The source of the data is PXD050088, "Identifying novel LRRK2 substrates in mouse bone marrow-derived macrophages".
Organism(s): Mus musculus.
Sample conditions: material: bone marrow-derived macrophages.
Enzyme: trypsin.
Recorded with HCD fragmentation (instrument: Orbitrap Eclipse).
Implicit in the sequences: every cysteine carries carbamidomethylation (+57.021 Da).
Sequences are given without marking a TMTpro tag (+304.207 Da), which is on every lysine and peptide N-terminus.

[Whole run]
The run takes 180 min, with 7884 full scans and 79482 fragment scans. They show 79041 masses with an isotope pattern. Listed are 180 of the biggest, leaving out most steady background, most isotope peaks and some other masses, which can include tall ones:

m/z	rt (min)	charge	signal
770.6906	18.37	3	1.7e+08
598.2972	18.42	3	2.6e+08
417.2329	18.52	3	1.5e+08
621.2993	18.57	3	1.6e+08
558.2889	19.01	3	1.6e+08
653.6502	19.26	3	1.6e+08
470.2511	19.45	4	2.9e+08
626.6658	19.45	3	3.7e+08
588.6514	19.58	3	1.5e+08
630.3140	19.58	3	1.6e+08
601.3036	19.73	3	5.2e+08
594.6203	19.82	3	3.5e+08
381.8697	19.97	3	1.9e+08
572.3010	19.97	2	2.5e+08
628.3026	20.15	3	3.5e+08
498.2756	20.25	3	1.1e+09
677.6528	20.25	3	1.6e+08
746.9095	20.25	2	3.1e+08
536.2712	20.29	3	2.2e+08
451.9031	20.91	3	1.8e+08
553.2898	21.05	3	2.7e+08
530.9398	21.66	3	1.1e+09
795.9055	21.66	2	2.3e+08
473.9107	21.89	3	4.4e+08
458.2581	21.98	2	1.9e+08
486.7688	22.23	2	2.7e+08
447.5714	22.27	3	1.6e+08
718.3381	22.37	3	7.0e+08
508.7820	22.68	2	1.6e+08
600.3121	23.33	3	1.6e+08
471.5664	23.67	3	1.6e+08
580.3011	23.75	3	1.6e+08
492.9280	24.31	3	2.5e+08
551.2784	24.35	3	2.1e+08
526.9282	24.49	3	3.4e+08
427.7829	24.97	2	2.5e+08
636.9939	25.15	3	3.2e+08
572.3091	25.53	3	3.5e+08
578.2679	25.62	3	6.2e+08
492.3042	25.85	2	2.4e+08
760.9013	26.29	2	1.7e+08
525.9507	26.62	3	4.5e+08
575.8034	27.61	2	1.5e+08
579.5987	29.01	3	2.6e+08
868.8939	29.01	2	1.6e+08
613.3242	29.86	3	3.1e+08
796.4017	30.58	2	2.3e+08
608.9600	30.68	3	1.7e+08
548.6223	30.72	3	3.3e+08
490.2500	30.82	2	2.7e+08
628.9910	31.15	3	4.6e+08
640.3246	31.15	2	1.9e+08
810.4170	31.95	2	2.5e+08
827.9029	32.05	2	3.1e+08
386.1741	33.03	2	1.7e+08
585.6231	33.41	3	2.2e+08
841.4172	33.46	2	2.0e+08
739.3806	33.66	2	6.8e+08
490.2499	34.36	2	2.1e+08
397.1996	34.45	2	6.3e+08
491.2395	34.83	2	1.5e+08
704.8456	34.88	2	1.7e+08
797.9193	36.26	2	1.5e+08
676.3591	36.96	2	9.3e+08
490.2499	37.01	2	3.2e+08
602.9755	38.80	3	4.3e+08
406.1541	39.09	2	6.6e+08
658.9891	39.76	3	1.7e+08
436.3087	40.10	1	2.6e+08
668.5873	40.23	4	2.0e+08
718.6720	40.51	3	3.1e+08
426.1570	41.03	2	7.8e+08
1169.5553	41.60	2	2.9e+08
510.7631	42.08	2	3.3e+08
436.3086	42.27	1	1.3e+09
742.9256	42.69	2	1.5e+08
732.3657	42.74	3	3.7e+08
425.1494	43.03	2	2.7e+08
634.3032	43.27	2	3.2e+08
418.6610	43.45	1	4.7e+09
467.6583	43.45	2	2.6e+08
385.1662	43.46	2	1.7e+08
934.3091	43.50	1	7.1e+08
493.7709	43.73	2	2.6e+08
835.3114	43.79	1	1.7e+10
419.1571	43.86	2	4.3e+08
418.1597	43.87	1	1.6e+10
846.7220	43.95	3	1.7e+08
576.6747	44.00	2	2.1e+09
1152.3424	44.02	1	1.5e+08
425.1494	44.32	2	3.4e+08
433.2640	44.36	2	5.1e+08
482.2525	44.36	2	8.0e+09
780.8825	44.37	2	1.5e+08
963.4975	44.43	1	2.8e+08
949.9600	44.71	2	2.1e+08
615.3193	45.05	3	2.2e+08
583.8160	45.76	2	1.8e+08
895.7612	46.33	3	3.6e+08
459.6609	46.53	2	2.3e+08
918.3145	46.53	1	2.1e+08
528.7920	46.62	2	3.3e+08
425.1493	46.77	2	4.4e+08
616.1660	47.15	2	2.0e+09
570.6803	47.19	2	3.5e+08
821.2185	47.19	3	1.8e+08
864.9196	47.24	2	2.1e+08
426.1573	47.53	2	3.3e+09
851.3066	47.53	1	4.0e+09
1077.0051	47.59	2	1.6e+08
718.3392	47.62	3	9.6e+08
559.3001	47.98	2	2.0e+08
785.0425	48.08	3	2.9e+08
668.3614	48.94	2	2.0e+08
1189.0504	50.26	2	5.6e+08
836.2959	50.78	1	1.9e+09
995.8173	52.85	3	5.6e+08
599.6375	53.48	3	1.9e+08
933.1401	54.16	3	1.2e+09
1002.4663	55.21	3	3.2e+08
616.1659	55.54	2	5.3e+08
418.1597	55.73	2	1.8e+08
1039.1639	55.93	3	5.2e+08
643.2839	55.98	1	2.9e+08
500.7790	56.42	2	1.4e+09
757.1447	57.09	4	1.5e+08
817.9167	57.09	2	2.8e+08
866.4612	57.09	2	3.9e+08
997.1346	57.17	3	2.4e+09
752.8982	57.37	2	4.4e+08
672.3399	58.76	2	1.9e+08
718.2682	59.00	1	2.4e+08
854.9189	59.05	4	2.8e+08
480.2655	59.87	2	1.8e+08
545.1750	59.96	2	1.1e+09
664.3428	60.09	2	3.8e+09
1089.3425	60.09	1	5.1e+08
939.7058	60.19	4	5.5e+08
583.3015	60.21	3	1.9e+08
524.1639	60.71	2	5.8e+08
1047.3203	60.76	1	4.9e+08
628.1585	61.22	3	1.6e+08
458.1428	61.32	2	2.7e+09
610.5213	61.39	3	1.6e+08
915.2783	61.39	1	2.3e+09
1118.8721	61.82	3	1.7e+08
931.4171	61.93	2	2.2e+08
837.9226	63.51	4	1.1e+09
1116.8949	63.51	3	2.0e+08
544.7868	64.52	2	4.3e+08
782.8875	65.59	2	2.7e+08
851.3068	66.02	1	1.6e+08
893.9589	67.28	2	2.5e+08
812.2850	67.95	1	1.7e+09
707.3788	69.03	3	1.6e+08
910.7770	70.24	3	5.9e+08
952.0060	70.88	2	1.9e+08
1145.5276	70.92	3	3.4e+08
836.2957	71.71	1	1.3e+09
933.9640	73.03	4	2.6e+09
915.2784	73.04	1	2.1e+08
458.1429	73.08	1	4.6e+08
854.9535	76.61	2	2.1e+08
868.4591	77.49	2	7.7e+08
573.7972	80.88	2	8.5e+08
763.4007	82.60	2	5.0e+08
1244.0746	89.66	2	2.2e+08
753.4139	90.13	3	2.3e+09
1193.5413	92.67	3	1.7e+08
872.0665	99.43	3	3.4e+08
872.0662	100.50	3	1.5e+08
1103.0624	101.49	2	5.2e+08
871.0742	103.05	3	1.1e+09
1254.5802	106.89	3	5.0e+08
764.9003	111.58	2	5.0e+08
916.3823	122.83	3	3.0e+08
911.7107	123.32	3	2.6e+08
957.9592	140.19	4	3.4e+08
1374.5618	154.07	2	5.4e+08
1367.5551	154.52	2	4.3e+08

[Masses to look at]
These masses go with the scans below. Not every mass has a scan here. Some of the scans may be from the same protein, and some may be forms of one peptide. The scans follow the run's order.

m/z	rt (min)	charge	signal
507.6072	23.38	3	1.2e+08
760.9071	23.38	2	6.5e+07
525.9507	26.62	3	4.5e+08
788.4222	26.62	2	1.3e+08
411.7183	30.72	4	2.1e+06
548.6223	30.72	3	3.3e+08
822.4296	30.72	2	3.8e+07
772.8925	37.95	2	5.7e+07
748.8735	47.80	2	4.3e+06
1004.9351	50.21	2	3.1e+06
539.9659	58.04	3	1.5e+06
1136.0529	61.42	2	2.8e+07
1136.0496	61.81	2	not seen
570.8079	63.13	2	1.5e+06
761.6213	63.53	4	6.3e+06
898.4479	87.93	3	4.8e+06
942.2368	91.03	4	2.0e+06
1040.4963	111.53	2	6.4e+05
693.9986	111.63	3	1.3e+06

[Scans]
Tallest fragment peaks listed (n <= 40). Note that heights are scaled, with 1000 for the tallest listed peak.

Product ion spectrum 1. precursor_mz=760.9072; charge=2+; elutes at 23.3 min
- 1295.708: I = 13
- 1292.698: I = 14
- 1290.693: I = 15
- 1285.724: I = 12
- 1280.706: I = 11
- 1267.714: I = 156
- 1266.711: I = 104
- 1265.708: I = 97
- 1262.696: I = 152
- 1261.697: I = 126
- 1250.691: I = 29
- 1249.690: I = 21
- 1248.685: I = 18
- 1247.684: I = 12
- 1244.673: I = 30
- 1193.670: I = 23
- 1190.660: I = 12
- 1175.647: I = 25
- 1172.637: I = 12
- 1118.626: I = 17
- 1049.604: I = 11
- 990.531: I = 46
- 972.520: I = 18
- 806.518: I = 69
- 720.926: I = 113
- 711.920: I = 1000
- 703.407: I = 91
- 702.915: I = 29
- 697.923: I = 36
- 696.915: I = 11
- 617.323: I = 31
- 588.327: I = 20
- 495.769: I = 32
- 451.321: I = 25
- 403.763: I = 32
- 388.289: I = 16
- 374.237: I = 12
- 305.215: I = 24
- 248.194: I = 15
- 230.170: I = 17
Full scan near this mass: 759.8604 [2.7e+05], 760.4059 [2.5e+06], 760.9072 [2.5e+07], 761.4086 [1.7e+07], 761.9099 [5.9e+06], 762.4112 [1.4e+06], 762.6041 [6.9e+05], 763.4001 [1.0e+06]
Peptide candidates: {"S(ph)QDQARK": 0.99}
Peak identities: 305.22 = whole tag, 403.76 = y(4) 2+, 451.32 = y(1), 617.32 = b(3)-H3PO4, 711.92 = precursor-H3PO4 2+, 806.52 = y(4), 972.52 = b(6)-H3PO4, 1049.60 = y(6)

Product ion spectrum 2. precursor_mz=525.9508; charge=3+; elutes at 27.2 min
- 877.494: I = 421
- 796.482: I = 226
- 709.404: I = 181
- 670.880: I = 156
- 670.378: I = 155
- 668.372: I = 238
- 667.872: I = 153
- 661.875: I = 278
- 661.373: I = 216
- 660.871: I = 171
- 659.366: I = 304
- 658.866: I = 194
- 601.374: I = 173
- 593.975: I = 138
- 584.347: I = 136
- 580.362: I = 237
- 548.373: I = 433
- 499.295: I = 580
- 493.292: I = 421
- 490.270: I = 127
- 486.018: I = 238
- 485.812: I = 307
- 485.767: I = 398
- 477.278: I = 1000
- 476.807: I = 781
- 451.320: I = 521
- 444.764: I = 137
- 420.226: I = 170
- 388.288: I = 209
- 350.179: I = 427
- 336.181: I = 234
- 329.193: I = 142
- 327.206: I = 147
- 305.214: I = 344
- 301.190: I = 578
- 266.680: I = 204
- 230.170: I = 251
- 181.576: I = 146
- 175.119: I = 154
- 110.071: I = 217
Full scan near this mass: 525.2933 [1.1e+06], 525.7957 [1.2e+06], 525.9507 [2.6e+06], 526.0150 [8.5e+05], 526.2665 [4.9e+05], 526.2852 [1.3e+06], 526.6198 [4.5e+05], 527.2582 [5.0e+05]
Peptide candidates: {"ARS(ph)PAEEK": 0.99}
Peak identities: 266.68 = b(2) 2+, 301.19 = b(3)-H3PO4 2+, 305.21 = whole tag, 350.18 = b(3) 2+, 451.32 = y(1), 493.29 = precursor-H3PO4 3+, 580.36 = y(2), 601.37 = b(3)-H3PO4, 709.40 = y(3), 877.49 = y(5)

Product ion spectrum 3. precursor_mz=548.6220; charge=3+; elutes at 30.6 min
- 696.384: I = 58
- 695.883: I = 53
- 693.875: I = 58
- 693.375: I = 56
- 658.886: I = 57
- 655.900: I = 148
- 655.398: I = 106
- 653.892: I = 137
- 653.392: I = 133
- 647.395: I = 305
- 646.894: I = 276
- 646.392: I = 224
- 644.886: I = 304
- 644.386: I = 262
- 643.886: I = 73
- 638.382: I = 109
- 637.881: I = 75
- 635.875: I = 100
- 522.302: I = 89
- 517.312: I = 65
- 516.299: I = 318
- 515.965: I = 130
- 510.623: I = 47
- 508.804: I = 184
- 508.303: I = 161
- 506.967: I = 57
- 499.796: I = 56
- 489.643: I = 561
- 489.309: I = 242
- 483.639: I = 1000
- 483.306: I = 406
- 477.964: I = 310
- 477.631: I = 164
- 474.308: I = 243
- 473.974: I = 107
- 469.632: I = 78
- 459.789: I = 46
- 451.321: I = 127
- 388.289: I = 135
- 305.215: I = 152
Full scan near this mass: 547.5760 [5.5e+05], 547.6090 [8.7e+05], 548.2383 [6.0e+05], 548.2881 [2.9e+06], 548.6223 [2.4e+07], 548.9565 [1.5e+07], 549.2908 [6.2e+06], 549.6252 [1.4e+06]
Peptide candidates: {"S(ph)RS(ph)LERK": 0.90}
Peak identities: 305.22 = whole tag, 451.32 = y(1), 459.79 = y(5)-H3PO4 2+, 515.97 = precursor-H3PO4 3+

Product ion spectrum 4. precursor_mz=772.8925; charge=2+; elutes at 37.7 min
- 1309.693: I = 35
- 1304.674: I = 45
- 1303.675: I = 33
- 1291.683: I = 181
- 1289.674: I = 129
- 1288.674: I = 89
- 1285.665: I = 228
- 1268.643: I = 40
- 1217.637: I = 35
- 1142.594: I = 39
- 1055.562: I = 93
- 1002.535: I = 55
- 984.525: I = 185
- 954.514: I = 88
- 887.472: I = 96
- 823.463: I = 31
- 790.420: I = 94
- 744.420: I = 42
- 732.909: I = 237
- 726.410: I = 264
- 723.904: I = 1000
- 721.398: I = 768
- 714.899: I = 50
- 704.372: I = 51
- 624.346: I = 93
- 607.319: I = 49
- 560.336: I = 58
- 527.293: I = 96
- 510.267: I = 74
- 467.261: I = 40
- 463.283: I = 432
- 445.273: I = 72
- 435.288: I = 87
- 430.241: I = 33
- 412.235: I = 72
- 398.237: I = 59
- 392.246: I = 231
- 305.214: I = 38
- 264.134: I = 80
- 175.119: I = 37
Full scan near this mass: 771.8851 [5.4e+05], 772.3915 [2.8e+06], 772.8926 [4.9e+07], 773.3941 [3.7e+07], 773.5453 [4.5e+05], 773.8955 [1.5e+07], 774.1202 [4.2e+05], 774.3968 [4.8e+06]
Peptide candidates: {"SAPPS(ph)PPPPGTR": 0.99}
Peak identities: 175.12 = y(1), 305.21 = whole tag, 392.25 = b(1), 430.24 = y(4), 435.29 = a(2), 445.27 = b(2)-H2O, 463.28 = b(2), 510.27 = y(5)-NH3, 527.29 = y(5), 560.34 = b(3), 607.32 = y(6)-NH3, 624.35 = y(6), 704.37 = y(7)-NH3, 721.40 = y(7), 723.90 = precursor-H3PO4 2+, 726.41 = b(5)-H3PO4, 790.42 = y(8)-H3PO4, 823.46 = b(6)-H3PO4, 887.47 = y(9)-H3PO4, 984.53 = y(10)-H3PO4, 1055.56 = y(11)-H3PO4

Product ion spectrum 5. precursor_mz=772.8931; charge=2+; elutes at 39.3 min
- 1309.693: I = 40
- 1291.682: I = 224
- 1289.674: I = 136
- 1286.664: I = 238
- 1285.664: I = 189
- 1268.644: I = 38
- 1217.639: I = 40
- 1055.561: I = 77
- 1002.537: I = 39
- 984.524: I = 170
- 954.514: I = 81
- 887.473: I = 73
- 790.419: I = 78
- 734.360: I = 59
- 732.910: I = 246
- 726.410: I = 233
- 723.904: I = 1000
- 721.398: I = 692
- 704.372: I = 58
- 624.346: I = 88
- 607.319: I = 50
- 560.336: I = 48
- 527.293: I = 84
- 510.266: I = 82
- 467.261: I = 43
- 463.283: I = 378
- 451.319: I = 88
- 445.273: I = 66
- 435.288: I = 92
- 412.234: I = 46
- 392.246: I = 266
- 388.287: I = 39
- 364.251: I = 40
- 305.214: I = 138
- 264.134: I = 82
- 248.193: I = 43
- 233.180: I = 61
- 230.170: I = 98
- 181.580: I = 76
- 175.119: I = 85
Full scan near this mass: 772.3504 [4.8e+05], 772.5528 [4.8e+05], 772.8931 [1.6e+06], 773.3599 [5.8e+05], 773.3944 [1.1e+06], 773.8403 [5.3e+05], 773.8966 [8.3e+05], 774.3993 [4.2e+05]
The same precursor as scan 4, but 2 min later. Shared peaks include scan 4's b(1), b(2), b(3), y(1), y(5), y(6) and y(7).
Peptide candidates: {"SAPPS(ph)PPPPGTR": 0.99}
Peak identities: 175.12 = y(1), 305.21 = whole tag, 364.25 = a(1), 392.25 = b(1), 412.23 = y(4)-H2O, 435.29 = a(2), 445.27 = b(2)-H2O, 463.28 = b(2), 510.27 = y(5)-NH3, 527.29 = y(5), 560.34 = b(3), 607.32 = y(6)-NH3, 624.35 = y(6), 704.37 = y(7)-NH3, 721.40 = y(7), 723.90 = precursor-H3PO4 2+, 726.41 = b(5)-H3PO4, 790.42 = y(8)-H3PO4, 887.47 = y(9)-H3PO4, 984.52 = y(10)-H3PO4, 1055.56 = y(11)-H3PO4

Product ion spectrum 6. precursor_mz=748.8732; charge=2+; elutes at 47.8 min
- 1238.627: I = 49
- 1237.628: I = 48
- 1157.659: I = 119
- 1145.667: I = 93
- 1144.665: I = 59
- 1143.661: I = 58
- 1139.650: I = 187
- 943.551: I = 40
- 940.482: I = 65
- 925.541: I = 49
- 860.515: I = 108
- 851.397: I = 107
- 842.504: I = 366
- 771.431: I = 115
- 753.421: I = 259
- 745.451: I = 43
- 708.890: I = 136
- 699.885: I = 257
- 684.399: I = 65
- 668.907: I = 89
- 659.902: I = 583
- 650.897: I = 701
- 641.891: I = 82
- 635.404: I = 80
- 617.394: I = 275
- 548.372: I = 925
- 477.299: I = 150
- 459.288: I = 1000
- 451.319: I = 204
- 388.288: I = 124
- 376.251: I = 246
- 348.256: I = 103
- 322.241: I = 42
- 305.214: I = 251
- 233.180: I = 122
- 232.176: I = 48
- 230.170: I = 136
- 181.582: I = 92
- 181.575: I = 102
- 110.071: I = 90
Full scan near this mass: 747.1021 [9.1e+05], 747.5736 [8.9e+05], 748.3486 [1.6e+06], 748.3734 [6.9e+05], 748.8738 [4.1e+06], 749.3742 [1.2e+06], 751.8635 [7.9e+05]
Peptide candidates: {"AT(ph)PQS(ph)PK": 0.99}
Peak identities: 305.21 = whole tag, 348.26 = a(1), 376.25 = b(1), 451.32 = y(1), 459.29 = b(2)-H3PO4, 548.37 = y(2), 617.39 = y(3)-H3PO4, 684.40 = b(4)-H3PO4, 699.89 = precursor-H3PO4 2+, 745.45 = y(4)-H3PO4, 842.50 = y(5)-H3PO4, 851.40 = b(5)-H3PO4, 940.48 = y(5)

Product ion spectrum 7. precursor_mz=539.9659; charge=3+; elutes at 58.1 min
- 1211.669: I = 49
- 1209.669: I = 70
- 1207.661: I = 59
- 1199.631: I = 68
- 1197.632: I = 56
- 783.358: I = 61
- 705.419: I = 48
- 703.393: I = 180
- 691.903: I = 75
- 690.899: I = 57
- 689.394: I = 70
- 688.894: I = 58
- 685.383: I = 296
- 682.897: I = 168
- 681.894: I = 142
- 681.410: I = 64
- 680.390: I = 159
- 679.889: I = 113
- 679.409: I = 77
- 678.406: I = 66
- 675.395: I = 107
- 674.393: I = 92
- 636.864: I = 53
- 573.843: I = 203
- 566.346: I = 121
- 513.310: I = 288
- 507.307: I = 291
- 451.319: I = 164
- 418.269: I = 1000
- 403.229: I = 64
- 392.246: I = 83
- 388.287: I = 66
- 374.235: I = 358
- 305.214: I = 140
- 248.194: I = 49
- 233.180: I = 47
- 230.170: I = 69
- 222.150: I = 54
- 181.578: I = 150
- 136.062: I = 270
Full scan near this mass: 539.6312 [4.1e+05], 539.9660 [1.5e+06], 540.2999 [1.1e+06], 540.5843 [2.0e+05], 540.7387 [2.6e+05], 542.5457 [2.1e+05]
Peptide candidates: {"S(ph)PVDLRDK": 0.99}
Peak identities: 305.21 = whole tag, 418.27 = y(4) 2+, 451.32 = y(1), 507.31 = precursor-H3PO4 3+, 566.35 = y(2), 573.84 = y(7) 2+, 685.38 = b(4)-H3PO4, 705.42 = y(3)-NH3, 783.36 = b(4)

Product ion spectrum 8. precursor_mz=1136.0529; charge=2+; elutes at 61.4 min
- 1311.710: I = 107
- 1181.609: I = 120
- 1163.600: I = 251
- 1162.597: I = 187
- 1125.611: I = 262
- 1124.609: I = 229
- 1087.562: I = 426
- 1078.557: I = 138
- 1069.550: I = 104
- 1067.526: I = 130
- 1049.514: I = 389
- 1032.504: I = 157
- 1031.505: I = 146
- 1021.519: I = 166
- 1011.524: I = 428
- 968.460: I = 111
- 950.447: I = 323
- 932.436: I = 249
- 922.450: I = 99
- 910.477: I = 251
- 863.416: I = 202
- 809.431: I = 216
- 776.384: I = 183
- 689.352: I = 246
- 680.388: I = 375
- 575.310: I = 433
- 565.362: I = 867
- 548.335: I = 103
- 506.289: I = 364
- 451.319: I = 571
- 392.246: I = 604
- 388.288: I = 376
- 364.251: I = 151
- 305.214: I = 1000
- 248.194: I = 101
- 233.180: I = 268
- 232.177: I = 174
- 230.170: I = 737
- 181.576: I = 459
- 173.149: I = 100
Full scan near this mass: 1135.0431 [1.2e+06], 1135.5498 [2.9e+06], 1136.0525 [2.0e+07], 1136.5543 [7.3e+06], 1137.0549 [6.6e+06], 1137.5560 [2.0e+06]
Peptide candidates: {"SNS(ph)NSSSVITTEDNK": 0.75, "SNSNS(ph)SSVITTEDNK": 0.15}
Peak identities for the leading candidate: 305.21 = whole tag, 364.25 = a(1), 392.25 = b(1), 451.32 = y(1), 506.29 = b(2), 548.34 = y(2)-NH3, 565.36 = y(2), 575.31 = b(3)-H3PO4, 680.39 = y(3), 689.35 = b(4)-H3PO4, 776.38 = b(5)-H3PO4, 809.43 = y(4), 863.42 = b(6)-H3PO4, 910.48 = y(5), 950.45 = b(7)-H3PO4, 1011.52 = y(6), 1049.51 = b(8)-H3PO4, 1124.61 = y(7), 1125.61 = y(7) iso1, 1162.60 = b(9)-H3PO4, 1163.60 = b(9)-H3PO4 iso1

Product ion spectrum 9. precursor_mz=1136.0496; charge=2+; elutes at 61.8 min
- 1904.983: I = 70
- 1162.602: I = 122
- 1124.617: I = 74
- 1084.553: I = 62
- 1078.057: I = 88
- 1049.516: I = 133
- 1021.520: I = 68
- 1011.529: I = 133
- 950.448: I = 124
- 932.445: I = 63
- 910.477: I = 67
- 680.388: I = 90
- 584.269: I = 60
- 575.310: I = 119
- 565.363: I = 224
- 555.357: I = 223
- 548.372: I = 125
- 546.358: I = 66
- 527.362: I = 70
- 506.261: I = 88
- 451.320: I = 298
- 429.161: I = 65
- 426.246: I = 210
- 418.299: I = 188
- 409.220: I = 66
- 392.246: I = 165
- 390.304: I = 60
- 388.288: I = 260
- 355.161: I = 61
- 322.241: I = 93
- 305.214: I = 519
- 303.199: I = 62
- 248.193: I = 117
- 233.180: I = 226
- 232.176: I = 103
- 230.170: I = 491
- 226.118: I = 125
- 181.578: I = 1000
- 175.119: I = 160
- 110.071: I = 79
Peptide candidates: {"SNS(ph)NSSSVITTEDNK": 0.65, "SNSNS(ph)SSVITTEDNK": 0.15, "SNSNSSS(ph)VITTEDNK": 0.10, "SNSNSS(ph)SVITTEDNK": 0.10}
Peak identities for the leading candidate: 305.21 = whole tag, 392.25 = b(1), 451.32 = y(1), 565.36 = y(2), 575.31 = b(3)-H3PO4, 680.39 = y(3), 910.48 = y(5), 950.45 = b(7)-H3PO4, 1011.53 = y(6), 1049.52 = b(8)-H3PO4, 1124.62 = y(7), 1162.60 = b(9)-H3PO4

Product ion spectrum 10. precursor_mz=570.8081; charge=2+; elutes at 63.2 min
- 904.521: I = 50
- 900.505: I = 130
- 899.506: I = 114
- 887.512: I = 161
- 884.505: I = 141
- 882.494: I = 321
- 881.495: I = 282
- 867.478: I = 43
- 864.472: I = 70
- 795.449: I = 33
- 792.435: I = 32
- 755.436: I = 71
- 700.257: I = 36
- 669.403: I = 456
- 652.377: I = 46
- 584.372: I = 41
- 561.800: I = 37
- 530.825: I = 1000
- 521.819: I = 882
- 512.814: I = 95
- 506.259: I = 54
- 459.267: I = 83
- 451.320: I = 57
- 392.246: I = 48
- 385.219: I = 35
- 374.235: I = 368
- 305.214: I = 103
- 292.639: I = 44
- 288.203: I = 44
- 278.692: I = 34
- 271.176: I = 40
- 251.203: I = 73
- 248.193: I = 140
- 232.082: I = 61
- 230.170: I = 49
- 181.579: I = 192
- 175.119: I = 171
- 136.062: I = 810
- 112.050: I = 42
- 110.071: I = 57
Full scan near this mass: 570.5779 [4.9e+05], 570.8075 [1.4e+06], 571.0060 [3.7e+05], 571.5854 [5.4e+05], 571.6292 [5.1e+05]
Peptide candidates: {"S(ph)PLGNIR": 0.99}
Peak identities: 175.12 = y(1), 271.18 = y(2)-NH3, 288.20 = y(2), 305.21 = whole tag, 385.22 = y(3)-NH3, 459.27 = y(4), 521.82 = precursor-H3PO4 2+, 561.80 = precursor-H2O 2+, 584.37 = b(3)-H3PO4, 652.38 = y(6)-NH3, 669.40 = y(6), 755.44 = b(5)-H3PO4

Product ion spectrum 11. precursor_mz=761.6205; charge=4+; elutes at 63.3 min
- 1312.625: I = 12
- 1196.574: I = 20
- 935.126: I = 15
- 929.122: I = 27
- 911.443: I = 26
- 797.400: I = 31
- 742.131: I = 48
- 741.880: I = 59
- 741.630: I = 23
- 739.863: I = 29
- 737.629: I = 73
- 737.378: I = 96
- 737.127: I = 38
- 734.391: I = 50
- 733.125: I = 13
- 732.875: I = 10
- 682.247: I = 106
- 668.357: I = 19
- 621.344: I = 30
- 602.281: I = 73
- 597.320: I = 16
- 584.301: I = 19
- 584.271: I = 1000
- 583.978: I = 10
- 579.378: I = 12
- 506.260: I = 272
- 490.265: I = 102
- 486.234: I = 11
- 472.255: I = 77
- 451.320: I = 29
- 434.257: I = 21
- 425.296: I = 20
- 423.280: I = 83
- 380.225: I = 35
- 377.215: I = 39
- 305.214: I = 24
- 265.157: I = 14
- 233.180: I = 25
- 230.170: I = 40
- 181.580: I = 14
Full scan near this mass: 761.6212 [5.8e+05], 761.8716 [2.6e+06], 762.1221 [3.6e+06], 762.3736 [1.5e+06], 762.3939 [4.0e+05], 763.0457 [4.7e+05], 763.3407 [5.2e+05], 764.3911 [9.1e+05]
Peptide candidates: {"EYAENIGDGRS(ph)PEFRETEQK": 0.90}
Peak identities: 305.21 = whole tag, 434.26 = b(1), 451.32 = y(1), 579.38 = y(2), 597.32 = b(2), 621.34 = y(7) 2+, 668.36 = b(3), 734.39 = y(9) 2+, 737.13 = precursor-H3PO4 4+, 737.38 = precursor-H3PO4 4+ iso1, 737.63 = precursor-H3PO4 4+ iso2, 739.86 = b(11)-H3PO4 2+, 797.40 = b(4), 911.44 = b(5), 1196.57 = b(8)

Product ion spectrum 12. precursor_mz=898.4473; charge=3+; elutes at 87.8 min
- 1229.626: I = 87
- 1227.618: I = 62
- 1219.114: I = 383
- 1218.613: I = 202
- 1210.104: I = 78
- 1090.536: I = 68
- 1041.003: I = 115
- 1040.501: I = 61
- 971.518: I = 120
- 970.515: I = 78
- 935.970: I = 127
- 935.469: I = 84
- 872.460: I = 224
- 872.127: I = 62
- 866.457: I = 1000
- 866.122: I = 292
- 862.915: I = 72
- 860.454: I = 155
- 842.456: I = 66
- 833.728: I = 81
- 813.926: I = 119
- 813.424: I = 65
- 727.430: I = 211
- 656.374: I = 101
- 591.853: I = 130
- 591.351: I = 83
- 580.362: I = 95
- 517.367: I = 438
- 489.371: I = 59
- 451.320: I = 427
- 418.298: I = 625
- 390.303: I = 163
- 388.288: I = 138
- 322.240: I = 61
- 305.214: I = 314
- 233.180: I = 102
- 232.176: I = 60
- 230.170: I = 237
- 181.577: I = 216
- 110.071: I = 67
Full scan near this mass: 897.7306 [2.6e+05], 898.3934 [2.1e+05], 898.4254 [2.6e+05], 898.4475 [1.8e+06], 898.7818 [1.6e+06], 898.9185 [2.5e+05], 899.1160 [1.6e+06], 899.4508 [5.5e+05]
Peptide candidates: {"LVPVERNS(ph)EAEDQDFEK": 0.99}
Peak identities: 305.21 = whole tag, 390.30 = a(1), 418.30 = b(1), 451.32 = y(1), 489.37 = a(2), 517.37 = b(2), 580.36 = y(2), 591.35 = b(8)-H3PO4 2+, 727.43 = y(3), 813.42 = b(12)-H3PO4 2+, 813.93 = b(12)-H3PO4 2+ iso1, 842.46 = y(4), 970.52 = y(5)

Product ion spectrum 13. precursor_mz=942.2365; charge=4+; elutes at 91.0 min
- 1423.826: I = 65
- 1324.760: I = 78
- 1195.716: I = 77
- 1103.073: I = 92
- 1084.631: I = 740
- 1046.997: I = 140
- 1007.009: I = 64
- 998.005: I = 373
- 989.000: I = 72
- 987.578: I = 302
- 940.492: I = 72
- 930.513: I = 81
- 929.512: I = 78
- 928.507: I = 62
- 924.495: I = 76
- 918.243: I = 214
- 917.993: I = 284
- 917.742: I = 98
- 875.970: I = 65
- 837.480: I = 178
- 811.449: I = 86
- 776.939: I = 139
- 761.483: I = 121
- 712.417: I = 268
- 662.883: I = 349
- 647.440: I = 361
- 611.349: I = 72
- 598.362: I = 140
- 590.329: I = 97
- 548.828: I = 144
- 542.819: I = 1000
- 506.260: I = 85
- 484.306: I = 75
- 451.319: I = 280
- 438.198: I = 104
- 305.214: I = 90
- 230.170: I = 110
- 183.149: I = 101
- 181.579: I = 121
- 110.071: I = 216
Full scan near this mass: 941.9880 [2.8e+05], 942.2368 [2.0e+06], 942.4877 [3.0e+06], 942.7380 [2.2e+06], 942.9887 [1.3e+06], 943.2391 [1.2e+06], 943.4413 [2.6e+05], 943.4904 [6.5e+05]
Peptide candidates: {"KTEEVEVES(ph)EEDPILEHPPENPVK": 0.99}
Peak identities: 110.07 = H immonium, 305.21 = whole tag, 438.20 = int PPEN, 451.32 = y(1), 484.31 = b(3) 2+, 542.82 = y(7) 2+, 548.83 = b(4) 2+, 590.33 = int PILEH, 598.36 = b(5) 2+, 611.35 = y(8) 2+, 647.44 = y(3), 662.88 = b(6) 2+, 712.42 = b(7) 2+, 761.48 = y(4), 776.94 = b(8) 2+, 811.45 = b(9)-H3PO4 2+, 837.48 = y(12) 2+, 875.97 = b(10)-H3PO4 2+, 917.74 = precursor-H3PO4 4+, 917.99 = precursor-H3PO4 4+ iso1, 918.24 = precursor-H3PO4 4+ iso2, 940.49 = b(11)-H3PO4 2+, 987.58 = y(6), 998.01 = b(12)-H3PO4 2+, 1047.00 = b(12) 2+, 1084.63 = y(7), 1103.07 = b(14)-H3PO4 2+, 1195.72 = b(5), 1324.76 = b(6), 1423.83 = b(7)

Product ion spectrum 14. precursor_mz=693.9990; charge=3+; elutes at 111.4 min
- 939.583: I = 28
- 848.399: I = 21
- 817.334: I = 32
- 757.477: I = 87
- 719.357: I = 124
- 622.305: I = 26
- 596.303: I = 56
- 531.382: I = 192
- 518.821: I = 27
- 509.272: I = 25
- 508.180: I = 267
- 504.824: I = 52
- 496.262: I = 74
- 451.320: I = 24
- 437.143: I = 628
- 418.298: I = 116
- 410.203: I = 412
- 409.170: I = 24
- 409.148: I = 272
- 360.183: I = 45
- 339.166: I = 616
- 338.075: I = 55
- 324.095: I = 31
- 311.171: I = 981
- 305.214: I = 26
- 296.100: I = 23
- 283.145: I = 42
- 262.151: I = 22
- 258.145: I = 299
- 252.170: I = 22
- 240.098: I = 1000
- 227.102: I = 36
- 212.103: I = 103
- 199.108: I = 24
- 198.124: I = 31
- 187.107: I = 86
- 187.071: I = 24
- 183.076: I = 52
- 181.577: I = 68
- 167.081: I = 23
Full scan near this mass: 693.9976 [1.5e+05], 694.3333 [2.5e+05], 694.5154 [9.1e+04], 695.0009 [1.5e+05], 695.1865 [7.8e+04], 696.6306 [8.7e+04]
Peptide candidates: {"LLPELS(ph)PEPGS(ph)PHSR": 0.90}
Peak identities: 262.15 = y(2), 283.15 = y(5)-H3PO4 2+, 305.21 = whole tag, 360.18 = y(7)-H3PO4 2+, 409.17 = y(7) 2+, 418.30 = b(1), 496.26 = y(4), 531.38 = b(2), 622.31 = y(6)-H3PO4, 719.36 = y(7)-H3PO4, 757.48 = b(4), 817.33 = y(7), 848.40 = y(8)-H3PO4, 939.58 = b(6)-H3PO4

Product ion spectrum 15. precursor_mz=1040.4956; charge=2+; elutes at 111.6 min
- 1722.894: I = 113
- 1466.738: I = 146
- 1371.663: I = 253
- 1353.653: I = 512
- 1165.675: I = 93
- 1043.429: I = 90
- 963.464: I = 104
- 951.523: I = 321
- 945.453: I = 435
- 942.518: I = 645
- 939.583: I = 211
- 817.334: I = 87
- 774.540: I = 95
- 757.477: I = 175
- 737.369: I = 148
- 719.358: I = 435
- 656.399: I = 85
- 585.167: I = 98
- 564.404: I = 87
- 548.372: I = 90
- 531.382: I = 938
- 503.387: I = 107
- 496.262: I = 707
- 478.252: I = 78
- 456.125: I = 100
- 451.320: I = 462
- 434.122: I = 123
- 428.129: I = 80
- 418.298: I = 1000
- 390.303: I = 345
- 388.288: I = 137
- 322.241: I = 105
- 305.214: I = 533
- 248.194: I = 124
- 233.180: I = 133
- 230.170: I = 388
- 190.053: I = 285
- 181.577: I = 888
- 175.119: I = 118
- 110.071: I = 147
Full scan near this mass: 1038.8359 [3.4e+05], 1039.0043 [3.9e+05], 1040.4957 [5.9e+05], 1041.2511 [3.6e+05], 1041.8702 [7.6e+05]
The same neutral mass as scan 14, at another charge and at about the same time. Shared peaks include scan 14's b(1), b(2), b(4), y(4) and y(7).
Peptide candidates: {"LLPELS(ph)PEPGS(ph)PHSR": 0.98}
Peak identities: 110.07 = H immonium, 175.12 = y(1), 305.21 = whole tag, 390.30 = a(1), 418.30 = b(1), 478.25 = y(4)-H2O, 496.26 = y(4), 503.39 = a(2), 531.38 = b(2), 719.36 = y(7)-H3PO4, 757.48 = b(4), 817.33 = y(7), 939.58 = b(6)-H3PO4, 945.45 = y(9)-H3PO4, 1043.43 = y(9), 1165.68 = b(8)-H3PO4

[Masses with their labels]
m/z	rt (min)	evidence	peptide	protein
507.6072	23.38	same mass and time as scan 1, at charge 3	S(ph)QDQARK	Prp4k
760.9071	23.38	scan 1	S(ph)QDQARK	Prp4k
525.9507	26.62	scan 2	ARS(ph)PAEEK	Prp4k
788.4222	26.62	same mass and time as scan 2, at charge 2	ARS(ph)PAEEK	Prp4k
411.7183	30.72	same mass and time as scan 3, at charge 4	S(ph)RS(ph)LERK	Prp4k
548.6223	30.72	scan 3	S(ph)RS(ph)LERK	Prp4k
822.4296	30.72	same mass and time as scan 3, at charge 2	S(ph)RS(ph)LERK	Prp4k
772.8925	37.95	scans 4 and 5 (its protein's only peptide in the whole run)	SAPPS(ph)PPPPGTR	Gpsm3 (rests on one peptide)
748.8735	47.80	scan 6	AT(ph)PQS(ph)PK	Incenp
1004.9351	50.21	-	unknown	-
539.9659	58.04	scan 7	S(ph)PVDLRDK	Prp4k
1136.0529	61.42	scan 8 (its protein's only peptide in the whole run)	SNS(ph)NSSSVITTEDNK (site uncertain)	Filip1l (rests on one peptide)
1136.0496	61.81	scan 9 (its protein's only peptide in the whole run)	SNS(ph)NSSSVITTEDNK (site uncertain)	Filip1l (rests on one peptide)
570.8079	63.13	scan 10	S(ph)PLGNIR	Incenp
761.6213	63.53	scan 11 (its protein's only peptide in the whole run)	EYAENIGDGRS(ph)PEFRETEQK	Ctnnbl1 (rests on one peptide)
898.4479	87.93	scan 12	LVPVERNS(ph)EAEDQDFEK	Eloa
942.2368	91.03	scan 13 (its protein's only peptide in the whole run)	KTEEVEVES(ph)EEDPILEHPPENPVK	Impact (rests on one peptide)
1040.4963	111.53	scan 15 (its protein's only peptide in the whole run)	LLPELS(ph)PEPGS(ph)PHSR	Tmc8 (rests on one peptide)
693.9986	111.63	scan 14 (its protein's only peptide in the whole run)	LLPELS(ph)PEPGS(ph)PHSR	Tmc8 (rests on one peptide)

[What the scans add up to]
- Scans 1, 2, 3 and 7: 4 peptides of Serine/threonine-protein kinase PRP4 homolog (Prp4k, Q61136). These scans cover residues 233-239, 256-263, 294-301 and 394-400 of its 1007 residues.
- Scans 6 and 10: 2 peptides of Inner centromere protein (Incenp, Q9WU62). These scans cover residues 214-220 and 273-279 of its 880 residues.